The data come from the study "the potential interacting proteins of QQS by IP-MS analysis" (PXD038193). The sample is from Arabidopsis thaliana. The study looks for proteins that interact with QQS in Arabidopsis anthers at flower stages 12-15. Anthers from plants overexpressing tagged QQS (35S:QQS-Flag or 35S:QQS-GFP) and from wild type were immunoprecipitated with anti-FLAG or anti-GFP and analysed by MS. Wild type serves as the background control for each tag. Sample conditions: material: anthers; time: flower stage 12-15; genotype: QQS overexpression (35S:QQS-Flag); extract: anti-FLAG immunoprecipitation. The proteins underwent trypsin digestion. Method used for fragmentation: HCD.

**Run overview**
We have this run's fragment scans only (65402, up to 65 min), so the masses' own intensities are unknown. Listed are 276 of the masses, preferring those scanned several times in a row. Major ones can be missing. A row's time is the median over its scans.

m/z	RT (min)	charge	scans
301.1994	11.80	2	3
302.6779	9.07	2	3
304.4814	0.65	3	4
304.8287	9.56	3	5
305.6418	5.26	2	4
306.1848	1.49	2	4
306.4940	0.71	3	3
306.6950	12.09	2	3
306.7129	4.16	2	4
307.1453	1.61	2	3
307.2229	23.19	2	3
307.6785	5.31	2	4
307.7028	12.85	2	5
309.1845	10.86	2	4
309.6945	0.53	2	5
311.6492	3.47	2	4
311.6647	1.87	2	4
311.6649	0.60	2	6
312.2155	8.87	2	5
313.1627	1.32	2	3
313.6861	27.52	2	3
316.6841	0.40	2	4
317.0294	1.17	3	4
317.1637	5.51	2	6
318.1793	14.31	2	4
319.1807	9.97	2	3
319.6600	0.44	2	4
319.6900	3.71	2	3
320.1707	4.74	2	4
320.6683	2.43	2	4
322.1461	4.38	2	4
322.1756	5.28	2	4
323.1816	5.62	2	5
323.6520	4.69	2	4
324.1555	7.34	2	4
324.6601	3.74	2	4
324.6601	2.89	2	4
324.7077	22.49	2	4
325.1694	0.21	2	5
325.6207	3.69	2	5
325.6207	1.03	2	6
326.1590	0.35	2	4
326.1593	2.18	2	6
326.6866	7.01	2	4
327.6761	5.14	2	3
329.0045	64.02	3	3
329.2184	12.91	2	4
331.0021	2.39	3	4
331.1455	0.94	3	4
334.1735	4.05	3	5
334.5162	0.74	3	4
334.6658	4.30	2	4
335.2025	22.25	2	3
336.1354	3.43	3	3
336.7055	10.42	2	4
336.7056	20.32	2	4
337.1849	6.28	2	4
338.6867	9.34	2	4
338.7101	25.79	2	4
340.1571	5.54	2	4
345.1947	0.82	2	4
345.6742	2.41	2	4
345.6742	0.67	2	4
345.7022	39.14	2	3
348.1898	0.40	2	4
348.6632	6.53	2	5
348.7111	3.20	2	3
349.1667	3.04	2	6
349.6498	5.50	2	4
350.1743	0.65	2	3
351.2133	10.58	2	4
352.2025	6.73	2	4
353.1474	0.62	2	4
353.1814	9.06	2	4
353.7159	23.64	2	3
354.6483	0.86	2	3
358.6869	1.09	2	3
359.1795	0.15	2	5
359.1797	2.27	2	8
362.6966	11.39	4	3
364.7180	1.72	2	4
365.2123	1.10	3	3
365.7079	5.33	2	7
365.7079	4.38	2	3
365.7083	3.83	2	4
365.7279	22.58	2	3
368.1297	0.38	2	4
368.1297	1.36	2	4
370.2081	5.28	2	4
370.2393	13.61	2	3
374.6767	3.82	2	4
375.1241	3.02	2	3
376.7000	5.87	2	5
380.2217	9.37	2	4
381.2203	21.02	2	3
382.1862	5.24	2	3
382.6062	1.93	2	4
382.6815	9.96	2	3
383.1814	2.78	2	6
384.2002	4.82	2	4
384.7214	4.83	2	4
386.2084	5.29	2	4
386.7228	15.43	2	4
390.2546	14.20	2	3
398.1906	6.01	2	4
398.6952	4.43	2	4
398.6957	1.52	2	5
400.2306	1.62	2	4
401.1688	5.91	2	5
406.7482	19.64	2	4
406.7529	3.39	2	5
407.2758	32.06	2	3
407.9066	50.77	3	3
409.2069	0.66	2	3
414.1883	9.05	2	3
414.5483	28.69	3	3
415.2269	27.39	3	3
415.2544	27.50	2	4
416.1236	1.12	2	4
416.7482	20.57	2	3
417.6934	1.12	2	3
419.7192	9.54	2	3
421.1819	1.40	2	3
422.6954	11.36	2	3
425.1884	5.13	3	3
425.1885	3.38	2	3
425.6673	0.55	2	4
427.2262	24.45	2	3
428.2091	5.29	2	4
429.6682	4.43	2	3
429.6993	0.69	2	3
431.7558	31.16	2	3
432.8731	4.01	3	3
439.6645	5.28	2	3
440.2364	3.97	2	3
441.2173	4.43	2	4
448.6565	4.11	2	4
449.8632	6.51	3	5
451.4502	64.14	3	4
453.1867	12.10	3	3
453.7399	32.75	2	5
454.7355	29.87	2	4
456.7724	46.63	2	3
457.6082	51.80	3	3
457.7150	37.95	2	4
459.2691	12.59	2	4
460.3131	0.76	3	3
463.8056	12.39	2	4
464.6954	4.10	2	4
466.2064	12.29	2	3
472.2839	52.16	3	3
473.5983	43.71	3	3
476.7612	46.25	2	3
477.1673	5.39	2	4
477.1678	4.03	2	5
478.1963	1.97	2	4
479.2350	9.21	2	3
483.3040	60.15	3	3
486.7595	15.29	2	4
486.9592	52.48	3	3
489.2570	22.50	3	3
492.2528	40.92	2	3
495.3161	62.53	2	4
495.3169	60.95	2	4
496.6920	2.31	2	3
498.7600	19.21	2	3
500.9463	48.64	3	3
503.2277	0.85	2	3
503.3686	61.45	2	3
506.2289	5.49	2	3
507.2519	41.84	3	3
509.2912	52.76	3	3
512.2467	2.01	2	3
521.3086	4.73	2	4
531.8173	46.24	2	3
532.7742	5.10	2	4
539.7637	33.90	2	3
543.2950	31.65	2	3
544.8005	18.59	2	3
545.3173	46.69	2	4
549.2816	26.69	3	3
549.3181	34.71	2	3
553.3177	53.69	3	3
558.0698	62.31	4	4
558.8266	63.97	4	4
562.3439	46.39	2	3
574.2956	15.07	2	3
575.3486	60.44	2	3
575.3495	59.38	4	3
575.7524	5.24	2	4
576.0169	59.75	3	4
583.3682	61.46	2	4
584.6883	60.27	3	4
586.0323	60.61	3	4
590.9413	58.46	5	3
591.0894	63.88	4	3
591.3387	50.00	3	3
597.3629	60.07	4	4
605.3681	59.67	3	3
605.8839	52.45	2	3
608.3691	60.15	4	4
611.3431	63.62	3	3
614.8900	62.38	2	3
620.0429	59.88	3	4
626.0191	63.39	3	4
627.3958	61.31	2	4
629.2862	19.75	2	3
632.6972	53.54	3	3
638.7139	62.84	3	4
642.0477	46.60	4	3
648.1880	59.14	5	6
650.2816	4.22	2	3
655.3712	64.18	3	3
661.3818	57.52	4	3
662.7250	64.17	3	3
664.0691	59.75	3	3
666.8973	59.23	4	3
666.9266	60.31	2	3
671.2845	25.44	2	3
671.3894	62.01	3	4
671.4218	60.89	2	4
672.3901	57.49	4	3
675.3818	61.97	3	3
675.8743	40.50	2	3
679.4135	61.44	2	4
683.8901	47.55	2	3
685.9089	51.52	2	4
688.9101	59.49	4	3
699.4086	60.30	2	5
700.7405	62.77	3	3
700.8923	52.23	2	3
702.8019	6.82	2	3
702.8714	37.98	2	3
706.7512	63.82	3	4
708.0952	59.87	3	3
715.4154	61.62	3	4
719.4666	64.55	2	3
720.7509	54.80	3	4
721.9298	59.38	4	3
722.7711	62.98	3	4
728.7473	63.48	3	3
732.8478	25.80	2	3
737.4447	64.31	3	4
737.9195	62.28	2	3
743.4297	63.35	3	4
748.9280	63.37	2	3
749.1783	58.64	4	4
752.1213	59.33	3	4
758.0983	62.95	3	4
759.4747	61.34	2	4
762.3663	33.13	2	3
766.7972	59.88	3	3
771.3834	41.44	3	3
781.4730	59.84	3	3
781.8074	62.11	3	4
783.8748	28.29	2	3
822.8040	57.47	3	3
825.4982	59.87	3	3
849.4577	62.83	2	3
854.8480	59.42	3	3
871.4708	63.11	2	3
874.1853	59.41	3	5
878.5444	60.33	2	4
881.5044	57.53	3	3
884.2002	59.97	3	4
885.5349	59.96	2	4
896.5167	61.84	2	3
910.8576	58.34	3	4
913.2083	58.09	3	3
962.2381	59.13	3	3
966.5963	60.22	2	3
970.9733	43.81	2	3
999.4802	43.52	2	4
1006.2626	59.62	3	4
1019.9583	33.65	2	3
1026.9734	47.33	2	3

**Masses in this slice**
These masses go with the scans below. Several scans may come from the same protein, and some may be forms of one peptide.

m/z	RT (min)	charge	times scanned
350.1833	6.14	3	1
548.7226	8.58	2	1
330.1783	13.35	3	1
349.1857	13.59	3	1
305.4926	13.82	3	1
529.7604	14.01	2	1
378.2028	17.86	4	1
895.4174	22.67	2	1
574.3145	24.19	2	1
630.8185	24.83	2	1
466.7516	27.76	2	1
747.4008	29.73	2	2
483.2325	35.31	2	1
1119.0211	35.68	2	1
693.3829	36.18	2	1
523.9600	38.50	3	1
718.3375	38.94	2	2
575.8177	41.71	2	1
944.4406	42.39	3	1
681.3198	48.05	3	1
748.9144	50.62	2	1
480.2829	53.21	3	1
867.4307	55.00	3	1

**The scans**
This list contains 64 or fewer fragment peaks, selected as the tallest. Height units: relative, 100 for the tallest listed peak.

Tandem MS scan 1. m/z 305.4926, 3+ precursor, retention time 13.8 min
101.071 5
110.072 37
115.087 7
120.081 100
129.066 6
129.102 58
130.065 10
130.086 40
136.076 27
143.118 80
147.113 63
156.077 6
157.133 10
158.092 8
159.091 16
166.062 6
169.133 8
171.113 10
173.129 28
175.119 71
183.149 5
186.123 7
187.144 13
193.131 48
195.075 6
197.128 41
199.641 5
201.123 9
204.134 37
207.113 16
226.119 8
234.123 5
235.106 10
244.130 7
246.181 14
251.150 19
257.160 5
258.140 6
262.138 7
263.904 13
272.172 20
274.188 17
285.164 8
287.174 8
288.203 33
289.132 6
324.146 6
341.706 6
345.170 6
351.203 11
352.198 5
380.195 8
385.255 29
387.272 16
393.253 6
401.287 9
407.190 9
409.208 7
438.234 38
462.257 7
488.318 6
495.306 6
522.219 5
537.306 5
Peak identities:
  147.113 y1
  246.181 y2
  393.253 y3
  197.128 y3²⁺
  244.130 b2
  407.190 b3
  522.219 b4
  129.102 y1-H2O
  130.086 y1-NH3
  226.119 b2-H2O
  120.081 imm F
  136.076 imm Y
Proposed peptide: KDYDFVK (prob. 95%)

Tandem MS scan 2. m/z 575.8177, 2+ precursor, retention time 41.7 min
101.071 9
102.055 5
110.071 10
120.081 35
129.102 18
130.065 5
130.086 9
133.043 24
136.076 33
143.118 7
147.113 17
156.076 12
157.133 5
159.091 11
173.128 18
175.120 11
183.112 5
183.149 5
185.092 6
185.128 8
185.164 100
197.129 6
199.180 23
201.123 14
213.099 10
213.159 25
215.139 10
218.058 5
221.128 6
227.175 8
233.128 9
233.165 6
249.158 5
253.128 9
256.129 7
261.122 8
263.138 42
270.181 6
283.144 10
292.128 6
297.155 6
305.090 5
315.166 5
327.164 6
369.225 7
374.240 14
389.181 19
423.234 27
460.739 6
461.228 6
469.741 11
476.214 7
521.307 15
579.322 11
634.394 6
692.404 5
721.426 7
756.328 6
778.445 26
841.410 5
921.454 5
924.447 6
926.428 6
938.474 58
Peak identities:
  147.113 y1
  374.240 y4
  521.307 y5
  634.394 y6
  721.426 y7
  778.445 y8
  938.474 y9
  469.741 y9²⁺
  213.159 b2
  129.102 y1-H2O
  130.086 y1-NH3
  921.454 y9-NH3
  460.739 y9-H2O²⁺
  461.228 y9-NH3²⁺
  185.164 a2
  173.128 int. SL-CO
  183.112 int. SL-H2O
  201.123 int. SL
  218.058 int. C[Carbamidomethyl]G
  305.090 int. C[Carbamidomethyl]GS
  120.081 imm F
  133.043 imm C(cam)
Proposed peptide: VIC[Carbamidomethyl]GSLFGGLK (prob. 99%)

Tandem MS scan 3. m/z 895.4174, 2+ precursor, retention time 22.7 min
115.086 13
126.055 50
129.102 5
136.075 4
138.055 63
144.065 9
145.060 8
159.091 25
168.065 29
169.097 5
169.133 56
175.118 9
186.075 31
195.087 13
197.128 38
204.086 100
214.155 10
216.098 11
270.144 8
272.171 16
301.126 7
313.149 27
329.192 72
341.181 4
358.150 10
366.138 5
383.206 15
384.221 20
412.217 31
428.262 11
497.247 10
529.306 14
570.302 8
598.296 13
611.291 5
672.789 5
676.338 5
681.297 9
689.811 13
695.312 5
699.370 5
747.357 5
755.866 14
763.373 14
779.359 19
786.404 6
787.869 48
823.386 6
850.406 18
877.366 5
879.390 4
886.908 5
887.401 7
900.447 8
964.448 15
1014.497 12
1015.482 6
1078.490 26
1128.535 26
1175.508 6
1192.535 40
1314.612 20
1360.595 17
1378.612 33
Peak identities:
  175.118 y1
  272.171 y2
  329.192 y3
  428.262 y4
  529.306 y5
  676.338 y6
  763.373 y7
  850.406 y8
  964.448 y9
  1078.490 y10
  1192.535 y11
  1378.612 y12
  689.811 y12²⁺
  787.869 y14²⁺
  823.386 y15²⁺
  145.060 b2
  216.098 b3
  313.149 b4
  412.217 b5
  598.296 b6
  786.404 y8-CH4SO
  900.447 y9-CH4SO
  1014.497 y10-CH4SO
  1128.535 y11-CH4SO
  1175.508 y11-NH3
  1314.612 y12-CH4SO
  1360.595 y12-H2O
  681.297 y12-NH3²⁺
  755.866 y14-CH4SO²⁺
  779.359 y14-NH3²⁺
  695.312 b7-NH3
  384.221 a5
  570.302 a6
  886.908 precursor-NH3²⁺
  169.097 int. AP
  169.133 int. PV-CO
  197.128 int. PV
  301.126 int. WN
  383.206 int. PVW
  497.247 int. PVWN
  611.291 int. PVWNN
  159.091 imm W
Proposed peptide: SGAPVWNNNSSM[Oxidation]TVGPR (prob. 99%)

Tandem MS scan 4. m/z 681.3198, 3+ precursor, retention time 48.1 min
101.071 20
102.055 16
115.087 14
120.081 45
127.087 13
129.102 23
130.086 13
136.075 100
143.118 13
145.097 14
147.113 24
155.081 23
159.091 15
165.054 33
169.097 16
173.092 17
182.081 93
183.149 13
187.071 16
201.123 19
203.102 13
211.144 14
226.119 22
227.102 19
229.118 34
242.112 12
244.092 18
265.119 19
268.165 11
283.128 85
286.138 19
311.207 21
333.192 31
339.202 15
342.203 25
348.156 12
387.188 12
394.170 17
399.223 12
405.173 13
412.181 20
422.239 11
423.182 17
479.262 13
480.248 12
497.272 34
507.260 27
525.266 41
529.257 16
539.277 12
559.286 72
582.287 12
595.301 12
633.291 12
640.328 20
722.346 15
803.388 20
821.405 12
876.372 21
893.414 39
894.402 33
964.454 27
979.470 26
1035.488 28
Peak identities:
  147.113 y1
  333.192 y2
  559.286 y4
  722.346 y5
  893.414 y7
  964.454 y8
  1035.488 y9
  173.092 b2
  529.257 b5
  129.102 y1-H2O
  130.086 y1-NH3
  155.081 b2-H2O
  876.372 b8-H2O
  145.097 a2
  387.188 int. DSIA
  101.071 imm Q
  102.055 imm E
  136.075 imm Y
  159.091 imm W
Proposed peptide: ATQDLYDSIAAGNYPEWK (prob. 99%)

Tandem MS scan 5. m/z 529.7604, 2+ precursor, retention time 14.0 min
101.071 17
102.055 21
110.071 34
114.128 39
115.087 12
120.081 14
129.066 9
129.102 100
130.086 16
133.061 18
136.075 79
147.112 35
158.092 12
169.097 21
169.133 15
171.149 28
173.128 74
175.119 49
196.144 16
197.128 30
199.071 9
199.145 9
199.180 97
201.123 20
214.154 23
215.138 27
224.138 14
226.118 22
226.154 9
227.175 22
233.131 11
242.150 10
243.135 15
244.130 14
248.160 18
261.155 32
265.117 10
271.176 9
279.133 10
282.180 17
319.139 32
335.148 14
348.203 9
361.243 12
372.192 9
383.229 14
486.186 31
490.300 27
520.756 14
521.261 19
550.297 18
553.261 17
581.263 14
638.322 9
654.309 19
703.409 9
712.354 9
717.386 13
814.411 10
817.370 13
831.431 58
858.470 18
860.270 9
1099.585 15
Peak identities:
  147.112 y1
  261.155 y2
  553.261 y4
  654.309 y5
  817.370 y6
  242.150 b2
  129.102 y1-H2O
  130.086 y1-NH3
  244.130 y2-NH3
  224.138 b2-H2O
  101.071 a1
  214.154 a2
  520.756 precursor-H2O²⁺
  102.055 imm E
  136.075 imm Y
Proposed peptide: QLYTYENK (prob. 99%)

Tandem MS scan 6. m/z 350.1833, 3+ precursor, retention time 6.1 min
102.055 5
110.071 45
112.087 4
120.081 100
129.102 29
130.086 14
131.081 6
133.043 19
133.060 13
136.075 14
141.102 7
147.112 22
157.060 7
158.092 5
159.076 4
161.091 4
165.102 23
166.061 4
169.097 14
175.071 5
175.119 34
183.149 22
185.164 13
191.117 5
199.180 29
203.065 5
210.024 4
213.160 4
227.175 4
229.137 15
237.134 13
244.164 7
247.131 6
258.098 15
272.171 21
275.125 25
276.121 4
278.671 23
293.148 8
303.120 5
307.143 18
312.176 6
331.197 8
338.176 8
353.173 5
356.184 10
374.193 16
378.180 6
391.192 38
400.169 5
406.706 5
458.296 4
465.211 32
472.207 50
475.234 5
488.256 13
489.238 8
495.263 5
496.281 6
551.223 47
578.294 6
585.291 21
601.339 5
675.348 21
Peak identities:
  147.112 y1
  307.143 y2
  378.180 y3
  465.211 y4
  578.294 y5
  675.348 y6
  338.176 y6²⁺
  406.706 y7²⁺
  475.234 y8²⁺
  237.134 b2
  374.193 b3
  129.102 y1-H2O
  130.086 y1-NH3
  356.184 b3-H2O
  110.071 imm H
  133.043 imm C(cam)
Proposed peptide: VHHPISAC[Carbamidomethyl]K (prob. 99%)

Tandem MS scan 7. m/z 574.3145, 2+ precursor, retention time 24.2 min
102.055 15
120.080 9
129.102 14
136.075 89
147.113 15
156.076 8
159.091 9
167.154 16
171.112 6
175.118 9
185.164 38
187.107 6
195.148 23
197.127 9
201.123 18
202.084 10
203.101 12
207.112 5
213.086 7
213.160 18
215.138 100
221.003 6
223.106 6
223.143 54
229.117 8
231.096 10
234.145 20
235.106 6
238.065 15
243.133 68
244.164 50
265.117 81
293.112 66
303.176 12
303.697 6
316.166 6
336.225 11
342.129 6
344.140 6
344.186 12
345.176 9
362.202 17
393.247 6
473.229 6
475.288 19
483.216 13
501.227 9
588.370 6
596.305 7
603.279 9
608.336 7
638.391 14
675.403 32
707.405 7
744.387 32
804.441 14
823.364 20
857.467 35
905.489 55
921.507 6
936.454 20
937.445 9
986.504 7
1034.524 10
Peak identities:
  147.113 y1
  234.145 y2
  362.202 y3
  475.288 y4
  588.370 y5
  675.403 y6
  804.441 y7
  905.489 y8
  1034.524 y9
  243.133 b2
  344.186 b3
  473.229 b4
  129.102 y1-H2O
  345.176 y3-NH3
  215.138 a2
  102.055 imm E
Proposed peptide: LETESLLQSK (prob. 99%)

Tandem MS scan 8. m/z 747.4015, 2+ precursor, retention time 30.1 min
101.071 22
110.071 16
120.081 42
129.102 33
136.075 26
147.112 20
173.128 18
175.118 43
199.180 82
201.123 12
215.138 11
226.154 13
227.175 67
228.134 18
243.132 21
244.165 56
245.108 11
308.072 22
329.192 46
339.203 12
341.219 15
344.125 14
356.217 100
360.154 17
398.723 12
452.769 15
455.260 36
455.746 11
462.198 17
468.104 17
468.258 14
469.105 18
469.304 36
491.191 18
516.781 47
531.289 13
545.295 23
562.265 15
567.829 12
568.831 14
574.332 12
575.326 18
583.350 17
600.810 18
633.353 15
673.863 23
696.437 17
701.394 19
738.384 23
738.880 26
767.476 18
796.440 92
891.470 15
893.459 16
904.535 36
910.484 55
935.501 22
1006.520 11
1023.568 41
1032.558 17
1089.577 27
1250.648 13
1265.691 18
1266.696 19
Peak identities:
  147.112 y1
  244.165 y2
  455.260 y4
  583.350 y5
  696.437 y6
  767.476 y7
  904.535 y8
  452.769 y8²⁺
  567.829 y10²⁺
  673.863 y12²⁺
  360.154 b3
  491.191 b4
  129.102 y1-H2O
  226.154 y2-H2O
  738.384 precursor-H2O²⁺
  738.880 precursor-NH3²⁺
  344.125 int. PDM
  110.071 imm H
  120.081 imm F
Proposed peptide: FPDMVHALKPNPK (prob. 99%)
Another precursor seems to contribute: LIEILNPQNKPGR, charge 2, m/z 746.44; its peaks: y1 175.118, b2 227.175, y3 329.192, b3 356.217, b4 469.304, y7 796.440, y8 910.484, y9 1023.568, y11 1265.691

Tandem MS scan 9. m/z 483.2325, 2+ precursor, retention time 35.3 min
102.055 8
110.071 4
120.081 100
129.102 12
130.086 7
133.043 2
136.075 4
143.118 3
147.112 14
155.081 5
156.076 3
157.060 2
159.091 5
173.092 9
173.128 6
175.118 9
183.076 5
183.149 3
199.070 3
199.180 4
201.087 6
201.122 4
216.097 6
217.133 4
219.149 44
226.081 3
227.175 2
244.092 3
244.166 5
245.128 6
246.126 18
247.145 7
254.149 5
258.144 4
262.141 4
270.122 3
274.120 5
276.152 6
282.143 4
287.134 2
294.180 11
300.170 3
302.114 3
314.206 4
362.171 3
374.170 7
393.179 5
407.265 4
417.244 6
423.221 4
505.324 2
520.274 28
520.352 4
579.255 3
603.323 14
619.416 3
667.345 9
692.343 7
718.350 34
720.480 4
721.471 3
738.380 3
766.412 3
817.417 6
Peak identities:
  147.112 y1
  262.141 y2
  393.179 y3
  579.255 y4
  692.343 y5
  274.120 b2
  129.102 y1-H2O
  130.086 y1-NH3
  133.043 a1
  246.126 a2
  159.091 imm W
Proposed peptide: C[Carbamidomethyl]ILWMDK (prob. 90%)

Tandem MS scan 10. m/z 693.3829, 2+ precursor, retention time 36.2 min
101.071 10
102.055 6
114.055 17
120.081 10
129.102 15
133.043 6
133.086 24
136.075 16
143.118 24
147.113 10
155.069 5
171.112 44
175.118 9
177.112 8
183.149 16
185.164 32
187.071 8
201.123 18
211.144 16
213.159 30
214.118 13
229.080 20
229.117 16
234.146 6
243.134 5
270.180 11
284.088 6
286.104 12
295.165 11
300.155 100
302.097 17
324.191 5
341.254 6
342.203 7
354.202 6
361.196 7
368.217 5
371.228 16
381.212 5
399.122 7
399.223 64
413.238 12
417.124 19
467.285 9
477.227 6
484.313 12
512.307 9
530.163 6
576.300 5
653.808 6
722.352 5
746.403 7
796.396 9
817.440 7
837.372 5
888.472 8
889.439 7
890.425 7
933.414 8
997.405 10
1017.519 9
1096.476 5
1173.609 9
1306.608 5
Peak identities:
  147.113 y1
  576.300 y6
  746.403 y8
  817.440 y9
  888.472 y10
  1017.519 y11
  1173.609 y13
  213.159 b2
  270.180 b3
  129.102 y1-H2O
  185.164 a2
  102.055 imm E
Proposed peptide: LVGVEAAGLGLDSGK (prob. 99%)

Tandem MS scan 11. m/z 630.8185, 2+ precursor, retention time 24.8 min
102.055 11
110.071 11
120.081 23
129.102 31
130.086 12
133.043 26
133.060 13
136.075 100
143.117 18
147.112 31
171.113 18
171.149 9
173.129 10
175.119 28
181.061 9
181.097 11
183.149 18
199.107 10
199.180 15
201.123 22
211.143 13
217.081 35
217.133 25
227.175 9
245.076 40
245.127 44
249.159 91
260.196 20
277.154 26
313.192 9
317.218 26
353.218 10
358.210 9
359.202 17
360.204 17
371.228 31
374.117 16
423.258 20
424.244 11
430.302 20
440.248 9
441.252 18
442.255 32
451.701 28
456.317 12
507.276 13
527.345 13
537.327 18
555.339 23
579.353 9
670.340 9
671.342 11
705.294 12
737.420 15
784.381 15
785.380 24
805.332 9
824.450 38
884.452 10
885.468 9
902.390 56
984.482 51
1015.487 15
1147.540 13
Peak identities:
  147.112 y1
  260.196 y2
  423.258 y3
  579.353 y5
  737.420 y7
  824.450 y8
  984.482 y9
  1147.540 y10
  277.154 b2
  129.102 y1-H2O
  130.086 y1-NH3
  360.204 y7-H2O²⁺
  249.159 a2
  133.043 imm C(cam)
  136.075 imm Y
Proposed peptide: IYC[Carbamidomethyl]SSAGVYLK (prob. 99%)

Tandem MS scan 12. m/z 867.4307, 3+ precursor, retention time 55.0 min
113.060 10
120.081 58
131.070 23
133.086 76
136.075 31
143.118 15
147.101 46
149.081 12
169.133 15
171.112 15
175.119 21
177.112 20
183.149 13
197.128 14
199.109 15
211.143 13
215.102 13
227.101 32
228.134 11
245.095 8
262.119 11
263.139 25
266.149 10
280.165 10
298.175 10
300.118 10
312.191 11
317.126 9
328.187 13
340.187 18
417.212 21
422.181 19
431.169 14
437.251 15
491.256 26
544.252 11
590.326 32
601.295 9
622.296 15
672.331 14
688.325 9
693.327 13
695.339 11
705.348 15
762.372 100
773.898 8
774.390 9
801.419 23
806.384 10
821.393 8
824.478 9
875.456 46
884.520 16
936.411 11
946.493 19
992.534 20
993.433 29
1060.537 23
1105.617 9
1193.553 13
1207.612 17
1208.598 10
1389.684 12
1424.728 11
Peak identities:
  175.119 y1
  491.256 y4
  590.326 y5
  705.348 y6
  762.372 y7
  875.456 y8
  946.493 y9
  1060.537 y10
  1207.612 y11
  773.898 y14²⁺
  228.134 b2
  544.252 b5
  806.384 b7
  688.325 y6-NH3
  317.126 int. C[Carbamidomethyl]GV
  340.187 int. PEI
  431.169 int. NC[Carbamidomethyl]GV
  601.295 int. PEIFN
  672.331 int. PEIFNA
  120.081 imm F
  136.075 imm Y
Proposed peptide: INC[Carbamidomethyl]GVYVFTPEIFNAIGDVSTQR (prob. 99%)

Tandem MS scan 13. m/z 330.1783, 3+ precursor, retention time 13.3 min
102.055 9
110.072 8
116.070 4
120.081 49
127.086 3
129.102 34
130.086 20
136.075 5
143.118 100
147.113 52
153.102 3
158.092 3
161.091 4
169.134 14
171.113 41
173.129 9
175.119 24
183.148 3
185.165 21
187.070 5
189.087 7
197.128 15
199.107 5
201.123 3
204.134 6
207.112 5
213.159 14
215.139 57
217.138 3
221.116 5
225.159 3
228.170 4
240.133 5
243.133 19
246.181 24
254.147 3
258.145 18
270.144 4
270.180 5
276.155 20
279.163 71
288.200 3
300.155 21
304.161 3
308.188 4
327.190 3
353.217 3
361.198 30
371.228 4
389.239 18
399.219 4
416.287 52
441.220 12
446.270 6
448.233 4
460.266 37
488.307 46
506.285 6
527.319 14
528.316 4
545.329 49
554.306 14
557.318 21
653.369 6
Peak identities:
  175.119 y1
  304.161 y2
  441.220 y3
  221.116 y3²⁺
  554.306 y4
  653.369 y5
  327.190 y5²⁺
  158.092 y1-NH3
  207.112 a2
  102.055 imm E
  110.072 imm H
  120.081 imm F
Proposed peptide: FSTVIHER (prob. 90%)

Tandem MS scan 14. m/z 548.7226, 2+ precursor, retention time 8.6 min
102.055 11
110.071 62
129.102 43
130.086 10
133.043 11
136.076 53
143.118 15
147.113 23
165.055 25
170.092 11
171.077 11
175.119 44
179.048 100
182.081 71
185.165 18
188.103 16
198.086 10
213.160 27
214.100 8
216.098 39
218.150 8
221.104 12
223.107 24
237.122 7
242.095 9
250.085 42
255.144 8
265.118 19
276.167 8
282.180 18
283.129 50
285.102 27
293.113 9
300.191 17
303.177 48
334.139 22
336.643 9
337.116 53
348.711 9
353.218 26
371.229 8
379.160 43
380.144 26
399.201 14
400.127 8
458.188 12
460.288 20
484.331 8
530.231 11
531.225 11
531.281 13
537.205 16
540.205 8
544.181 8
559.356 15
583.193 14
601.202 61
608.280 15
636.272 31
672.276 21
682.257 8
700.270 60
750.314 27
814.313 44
Peak identities:
  182.081 y1
  283.129 y2
  285.102 b2
  400.127 b3
  544.181 b5
  601.202 b6
  700.270 b7
  814.313 b8
  458.188 b9²⁺
  265.118 y2-H2O
  379.160 y3-H2O
  380.144 y3-NH3
  221.104 b2-CH4SO
  537.205 b6-CH4SO
  583.193 b6-H2O
  636.272 b7-CH4SO
  682.257 b7-H2O
  750.314 b8-CH4SO
  672.276 a7
  540.205 precursor-NH3²⁺
  110.071 imm H
  136.076 imm Y
Proposed peptide: HM[Oxidation]DGSGVNTY (prob. 99%)

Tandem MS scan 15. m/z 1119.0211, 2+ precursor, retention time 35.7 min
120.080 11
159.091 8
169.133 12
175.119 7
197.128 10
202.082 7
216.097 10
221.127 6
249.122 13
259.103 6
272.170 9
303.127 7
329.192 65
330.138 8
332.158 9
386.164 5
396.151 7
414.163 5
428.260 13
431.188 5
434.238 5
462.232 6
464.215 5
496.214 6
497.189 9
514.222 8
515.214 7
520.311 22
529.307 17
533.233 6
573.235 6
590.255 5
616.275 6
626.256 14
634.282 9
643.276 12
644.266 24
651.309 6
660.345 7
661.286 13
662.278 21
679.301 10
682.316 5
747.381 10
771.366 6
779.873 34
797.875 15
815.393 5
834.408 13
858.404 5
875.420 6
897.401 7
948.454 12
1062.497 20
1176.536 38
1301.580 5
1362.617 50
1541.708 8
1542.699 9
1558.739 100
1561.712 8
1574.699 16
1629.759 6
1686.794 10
Against scan 3, this peptide measures about 447.21 Da heavier. The peaks in common include that scan's y1, y2, y3, y4 and y5.
Peak identities:
  175.119 y1
  272.170 y2
  329.192 y3
  428.260 y4
  529.307 y5
  660.345 y6
  747.381 y7
  834.408 y8
  948.454 y9
  1062.497 y10
  1176.536 y11
  1362.617 y12
  1558.739 y14
  779.873 y14²⁺
  1629.759 y15
  815.393 y15²⁺
  1686.794 y16
  249.122 b2
  464.215 b4
  679.301 b7
  875.420 b9
  1541.708 y14-NH3
  771.366 y14-NH3²⁺
  332.158 b3-H2O
  533.233 b5-H2O
  590.255 b6-H2O
  661.286 b7-H2O
  662.278 b7-NH3
  858.404 b9-NH3
  221.127 a2
  651.309 a7
  169.133 int. PV-CO
  197.128 int. PV
  202.082 int. NS
  216.097 int. TN
  259.103 int. NSG
  303.127 int. TNS
  330.138 int. NSGA
  120.080 imm F
  159.091 imm W
  1542.699 y14-NH3 isotope
Proposed peptide: FTTNSGAPVWNNNSSMTVGPR (prob. 99%)

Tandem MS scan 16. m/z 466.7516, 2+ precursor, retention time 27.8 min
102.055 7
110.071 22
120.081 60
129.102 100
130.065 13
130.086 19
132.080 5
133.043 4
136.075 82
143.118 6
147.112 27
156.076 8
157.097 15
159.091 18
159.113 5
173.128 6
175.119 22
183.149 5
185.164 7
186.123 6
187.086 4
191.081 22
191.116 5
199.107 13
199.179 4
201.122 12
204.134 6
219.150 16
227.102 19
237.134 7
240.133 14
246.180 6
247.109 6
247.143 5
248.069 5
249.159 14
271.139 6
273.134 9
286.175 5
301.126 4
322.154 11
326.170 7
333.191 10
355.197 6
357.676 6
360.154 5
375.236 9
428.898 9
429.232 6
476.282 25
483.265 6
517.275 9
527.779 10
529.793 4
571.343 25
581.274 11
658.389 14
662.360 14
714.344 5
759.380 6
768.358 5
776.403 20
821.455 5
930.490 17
Peak identities:
  175.119 y1
  375.236 y3
  476.282 y4
  662.360 y5
  776.403 y6
  157.097 b2
  271.139 b3
  759.380 y6-NH3
  429.232 y7-H2O²⁺
  129.102 a2
  159.091 imm W
Proposed peptide: GVNWTSIR (prob. 98%)

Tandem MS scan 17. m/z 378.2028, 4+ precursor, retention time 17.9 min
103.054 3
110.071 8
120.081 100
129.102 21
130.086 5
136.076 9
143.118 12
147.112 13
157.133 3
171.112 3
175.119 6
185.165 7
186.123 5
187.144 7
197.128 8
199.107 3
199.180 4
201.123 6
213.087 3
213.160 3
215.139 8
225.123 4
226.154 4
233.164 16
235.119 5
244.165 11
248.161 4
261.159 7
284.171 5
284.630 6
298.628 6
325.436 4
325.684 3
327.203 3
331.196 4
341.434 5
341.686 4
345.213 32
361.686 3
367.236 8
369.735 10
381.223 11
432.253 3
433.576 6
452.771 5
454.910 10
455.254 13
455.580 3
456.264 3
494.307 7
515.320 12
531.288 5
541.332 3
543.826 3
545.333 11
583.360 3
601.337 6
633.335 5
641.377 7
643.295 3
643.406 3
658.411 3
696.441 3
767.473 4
Compared with scan 8, this peptide measures about 15.99 Da heavier. The peaks in common include scan 8's y1, y2, y5, y6, y7 and y8²⁺.
Peak identities:
  147.112 y1
  244.165 y2
  583.360 y5
  696.441 y6
  767.473 y7
  452.771 y8²⁺
  633.335 y11²⁺
  454.910 y12³⁺
  341.434 y12⁴⁺
  129.102 y1-H2O
  130.086 y1-NH3
  226.154 y2-H2O
  601.337 y11-CH4SO²⁺
  110.071 imm H
  120.081 imm F
  341.686 y12⁴⁺ isotope
Proposed peptide: FPDM[Oxidation]VHALKPNPK (prob. 99%)

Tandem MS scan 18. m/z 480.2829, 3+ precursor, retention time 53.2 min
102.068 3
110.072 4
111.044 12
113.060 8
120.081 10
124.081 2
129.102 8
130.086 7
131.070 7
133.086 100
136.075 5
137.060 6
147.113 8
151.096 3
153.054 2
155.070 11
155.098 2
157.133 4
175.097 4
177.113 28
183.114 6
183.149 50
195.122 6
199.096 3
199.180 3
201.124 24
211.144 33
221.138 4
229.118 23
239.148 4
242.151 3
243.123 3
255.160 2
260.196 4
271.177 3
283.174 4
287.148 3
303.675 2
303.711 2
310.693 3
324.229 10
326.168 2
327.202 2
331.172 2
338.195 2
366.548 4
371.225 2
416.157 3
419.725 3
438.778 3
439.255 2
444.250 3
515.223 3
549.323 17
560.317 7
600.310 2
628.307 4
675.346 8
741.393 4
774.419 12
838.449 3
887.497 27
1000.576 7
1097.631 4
Peak identities:
  147.113 y1
  260.196 y2
  560.317 y4
  675.346 y5
  774.419 y6
  887.497 y7
  444.250 y7²⁺
  1000.576 y8
  1097.631 y9
  549.323 y9²⁺
  366.548 y9³⁺
  229.118 b2
  439.255 b4
  129.102 y1-H2O
  130.086 y1-NH3
  201.124 a2
  324.229 int. IPI
  416.157 int. DHY
  515.223 int. VDHY
  110.072 imm H
  136.075 imm Y
Proposed peptide: LDIPILVDHYLK (prob. 99%)

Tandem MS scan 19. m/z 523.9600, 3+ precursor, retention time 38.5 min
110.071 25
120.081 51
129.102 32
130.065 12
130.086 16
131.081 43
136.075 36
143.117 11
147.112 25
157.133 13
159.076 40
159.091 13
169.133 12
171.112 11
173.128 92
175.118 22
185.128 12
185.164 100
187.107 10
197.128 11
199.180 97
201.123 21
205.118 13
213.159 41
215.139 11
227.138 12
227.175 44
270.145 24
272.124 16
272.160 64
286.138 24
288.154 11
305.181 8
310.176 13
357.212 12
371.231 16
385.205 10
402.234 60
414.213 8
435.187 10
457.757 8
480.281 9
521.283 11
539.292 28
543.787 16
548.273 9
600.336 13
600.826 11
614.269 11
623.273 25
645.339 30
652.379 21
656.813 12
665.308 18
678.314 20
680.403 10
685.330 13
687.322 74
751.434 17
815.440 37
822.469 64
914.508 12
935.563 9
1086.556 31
Peak identities:
  147.112 y1
  305.181 y3
  402.234 y4
  539.292 y5
  652.379 y6
  815.440 y7
  914.508 y8
  457.757 y8²⁺
  1086.556 y10
  543.787 y10²⁺
  159.076 b2
  272.160 b3
  371.231 b4
  129.102 y1-H2O
  130.086 y1-NH3
  201.123 y2-NH3
  288.154 y3-NH3
  385.205 y4-NH3
  521.283 y5-H2O
  131.081 a2
  272.124 int. GDV
  286.138 int. IGD
  414.213 int. YIH
  435.187 int. GDVY
  110.071 imm H
  136.075 imm Y
Proposed peptide: SAIVIGDVYIHPSAK (prob. 99%)

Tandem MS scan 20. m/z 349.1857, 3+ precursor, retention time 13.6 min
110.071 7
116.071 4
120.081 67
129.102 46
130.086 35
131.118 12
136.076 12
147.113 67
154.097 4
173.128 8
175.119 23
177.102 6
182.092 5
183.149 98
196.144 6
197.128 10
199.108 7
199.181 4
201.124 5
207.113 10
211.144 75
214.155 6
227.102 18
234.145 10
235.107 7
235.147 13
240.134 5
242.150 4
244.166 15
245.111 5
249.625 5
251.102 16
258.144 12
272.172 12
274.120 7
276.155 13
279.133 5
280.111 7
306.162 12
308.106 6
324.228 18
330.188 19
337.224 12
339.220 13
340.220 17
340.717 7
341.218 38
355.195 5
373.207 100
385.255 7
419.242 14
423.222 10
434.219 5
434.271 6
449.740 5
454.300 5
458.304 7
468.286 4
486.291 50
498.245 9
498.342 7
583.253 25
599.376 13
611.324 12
Peak identities:
  175.119 y1
  498.245 y3
  249.625 y3²⁺
  611.324 y4
  306.162 y4²⁺
  449.740 y7²⁺
  235.107 b2
  207.113 a2
  110.071 imm H
  120.081 imm F
Proposed peptide: FSTVIH[Carbamidomethyl]ER (prob. 30%); alternatively FSTVIHE[Carbamidomethyl]R (prob. 10%)

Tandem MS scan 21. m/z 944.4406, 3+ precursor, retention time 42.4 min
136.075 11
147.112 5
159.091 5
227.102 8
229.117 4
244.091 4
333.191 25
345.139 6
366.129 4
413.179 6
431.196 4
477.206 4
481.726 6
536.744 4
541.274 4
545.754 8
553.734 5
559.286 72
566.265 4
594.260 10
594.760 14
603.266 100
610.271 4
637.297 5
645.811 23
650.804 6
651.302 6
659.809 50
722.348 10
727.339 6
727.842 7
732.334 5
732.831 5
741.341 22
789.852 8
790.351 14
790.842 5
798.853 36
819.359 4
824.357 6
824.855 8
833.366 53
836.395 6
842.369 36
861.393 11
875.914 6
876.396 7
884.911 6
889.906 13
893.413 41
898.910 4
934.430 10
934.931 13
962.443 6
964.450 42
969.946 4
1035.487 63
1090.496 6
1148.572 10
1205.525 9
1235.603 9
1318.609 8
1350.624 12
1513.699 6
Relative to scan 4, the neutral mass is about 789.36 Da heavier. Shared peaks include that scan's y1, y2, y4, y5, y7, y8 and y9. Shifted by that mass: scan 4's b2 to 962.443 (b10 here), b5 to 1318.609 (b13 here).
Peak identities:
  147.112 y1
  333.191 y2
  559.286 y4
  722.348 y5
  836.395 y6
  893.413 y7
  964.450 y8
  1035.487 y9
  1148.572 y10
  1235.603 y11
  1350.624 y12
  1513.699 y13
  566.265 b6
  790.351 b8
  861.393 b9
  431.196 b9²⁺
  962.443 b10
  481.726 b10²⁺
  1090.496 b11
  545.754 b11²⁺
  1205.525 b12
  603.266 b12²⁺
  1318.609 b13
  659.809 b13²⁺
  741.341 b14²⁺
  798.853 b15²⁺
  842.369 b16²⁺
  898.910 b17²⁺
  934.430 b18²⁺
  969.946 b19²⁺
  541.274 y4-H2O
  819.359 y6-NH3
  536.744 b11-H2O²⁺
  594.260 b12-H2O²⁺
  650.804 b13-H2O²⁺
  651.302 b13-NH3²⁺
  732.334 b14-H2O²⁺
  732.831 b14-NH3²⁺
  789.852 b15-H2O²⁺
  833.366 b16-H2O²⁺
  889.906 b17-H2O²⁺
  227.102 int. PE
  229.117 int. DL
  244.091 int. QD
  345.139 int. TQD
  366.129 int. YDS
  413.179 int. PEW
  136.075 imm Y
  159.091 imm W
  594.760 b12-H2O²⁺ isotope
  934.931 b18²⁺ isotope
Proposed peptide: VGGTNHSHATQDLYDSIAAGNYPEWK (prob. 99%)

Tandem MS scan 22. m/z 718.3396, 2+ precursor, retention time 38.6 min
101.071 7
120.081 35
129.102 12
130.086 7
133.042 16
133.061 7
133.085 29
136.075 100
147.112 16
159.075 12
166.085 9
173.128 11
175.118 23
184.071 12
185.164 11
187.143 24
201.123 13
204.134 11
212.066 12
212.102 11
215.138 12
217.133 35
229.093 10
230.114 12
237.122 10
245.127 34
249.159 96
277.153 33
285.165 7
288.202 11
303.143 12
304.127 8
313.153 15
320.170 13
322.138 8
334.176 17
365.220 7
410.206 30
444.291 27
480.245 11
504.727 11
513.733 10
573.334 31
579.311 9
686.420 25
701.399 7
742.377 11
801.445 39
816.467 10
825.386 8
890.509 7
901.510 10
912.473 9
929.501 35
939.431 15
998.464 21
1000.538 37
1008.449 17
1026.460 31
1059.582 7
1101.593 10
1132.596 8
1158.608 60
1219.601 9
Peak identities:
  166.085 y1
  313.153 y2
  410.206 y3
  320.170 b2
  825.386 b7
  939.431 b8
  1026.460 b9
  513.733 b9²⁺
  303.143 b2-NH3
  1008.449 b9-H2O
  504.727 b9-H2O²⁺
  998.464 a9
  120.081 imm F
  136.075 imm Y
Proposed peptide: YRPASSYNSPFF (prob. 99%)

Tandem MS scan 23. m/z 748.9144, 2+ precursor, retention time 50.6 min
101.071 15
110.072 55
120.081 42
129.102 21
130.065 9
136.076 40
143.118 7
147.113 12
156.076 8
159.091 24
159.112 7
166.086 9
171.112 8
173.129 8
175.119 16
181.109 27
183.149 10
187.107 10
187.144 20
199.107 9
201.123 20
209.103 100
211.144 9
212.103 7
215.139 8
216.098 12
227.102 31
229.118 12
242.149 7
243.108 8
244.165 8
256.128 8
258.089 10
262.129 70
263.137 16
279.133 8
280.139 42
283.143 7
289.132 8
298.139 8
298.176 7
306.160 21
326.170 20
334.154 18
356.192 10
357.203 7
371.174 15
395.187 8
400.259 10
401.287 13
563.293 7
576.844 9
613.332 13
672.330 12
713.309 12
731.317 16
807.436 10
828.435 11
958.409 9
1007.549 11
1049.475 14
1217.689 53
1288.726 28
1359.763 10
Peak identities:
  175.119 y1
  401.287 y3
  807.436 y7
  1007.549 y9
  1217.689 y11
  1288.726 y12
  1359.763 y13
  209.103 b2
  280.139 b3
  262.129 b3-H2O
  181.109 a2
  143.118 int. LG-CO
  171.112 int. LG
  173.129 int. IS-CO
  183.149 int. PI-CO
  201.123 int. IS
  211.144 int. PI
  229.118 int. DL
  298.176 int. PIS
  110.072 imm H
  120.081 imm F
Proposed peptide: HAAPISLGSFDLLR (prob. 99%)

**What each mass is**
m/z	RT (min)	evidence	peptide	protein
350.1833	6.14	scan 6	VHHPISAC[Carbamidomethyl]K	Uncharacterized protein (A0A654EU67)
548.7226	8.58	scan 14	HM[Oxidation]DGSGVNTY	CAT2
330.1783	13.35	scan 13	FSTVIHER	CAT2 (or a close relative)
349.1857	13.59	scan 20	FSTVIH[Carbamidomethyl]ER (only a guess)	CAT2 (or a close relative), if the peptide is right
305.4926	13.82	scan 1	KDYDFVK	CSP41B
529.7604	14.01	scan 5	QLYTYENK	a variant or close relative of Uncharacterized protein (A0A654EU67)
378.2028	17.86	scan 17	FPDM[Oxidation]VHALKPNPK	CAT2 (or a close relative)
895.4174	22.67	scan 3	SGAPVWNNNSSM[Oxidation]TVGPR	CAT2
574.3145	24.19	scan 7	LETESLLQSK	CSP41B
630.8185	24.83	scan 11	IYC[Carbamidomethyl]SSAGVYLK	CSP41B
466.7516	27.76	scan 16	GVNWTSIR	CSP41B
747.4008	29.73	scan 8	FPDMVHALKPNPK	CAT2 (or a close relative)
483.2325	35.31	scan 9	C[Carbamidomethyl]ILWMDK	At1g22430 (or a close relative)
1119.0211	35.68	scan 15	FTTNSGAPVWNNNSSMTVGPR	CAT2
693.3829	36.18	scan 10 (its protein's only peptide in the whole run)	LVGVEAAGLGLDSGK	Tryptophan synthase (A0A7G2FFL9) (rests on one peptide)
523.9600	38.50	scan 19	SAIVIGDVYIHPSAK	Uncharacterized protein (A0A654EU67)
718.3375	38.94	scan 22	YRPASSYNSPFF	CAT2
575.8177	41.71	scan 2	VIC[Carbamidomethyl]GSLFGGLK	At1g22430
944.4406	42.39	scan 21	VGGTNHSHATQDLYDSIAAGNYPEWK	CAT2
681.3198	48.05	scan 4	ATQDLYDSIAAGNYPEWK	CAT2
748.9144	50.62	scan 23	HAAPISLGSFDLLR	At1g22430
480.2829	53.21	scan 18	LDIPILVDHYLK	At1g22430 (or a close relative)
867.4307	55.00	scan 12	INC[Carbamidomethyl]GVYVFTPEIFNAIGDVSTQR	Uncharacterized protein (A0A654EU67)

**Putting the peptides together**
- Scans 1, 7, 11 and 16: 4 peptides of Chloroplast stem-loop binding protein of 41 kDa b, chloroplastic (CSP41B, Q9SA52). These scans cover residues 117-123, 159-169 and 191-208 of its 378 residues.
- Scans 2, 9, 18 and 23: 4 peptides of Alcohol dehydrogenase-like 1 (At1g22430, Q9SK86). These scans cover residues 309-322, 325-335, 338-349 and 382-388 of its 388 residues. 2 of the peptides could also come from a close relative.
- Scans 3, 4, 8, 13, 14, 15, 17, 21 and 22: 8 peptides of Catalase-2 (CAT2, P25819). These scans cover residues 6-37, 103-110, 151-163, 201-210 and 243-268 of its 492 residues. 2 of the peptides could also come from a close relative. Scan 20 may belong here too.
- Scans 5, 6, 12 and 19: 4 peptides of Uncharacterized protein (AN1_LOCUS6532, A0A654EU67) or of its close relatives.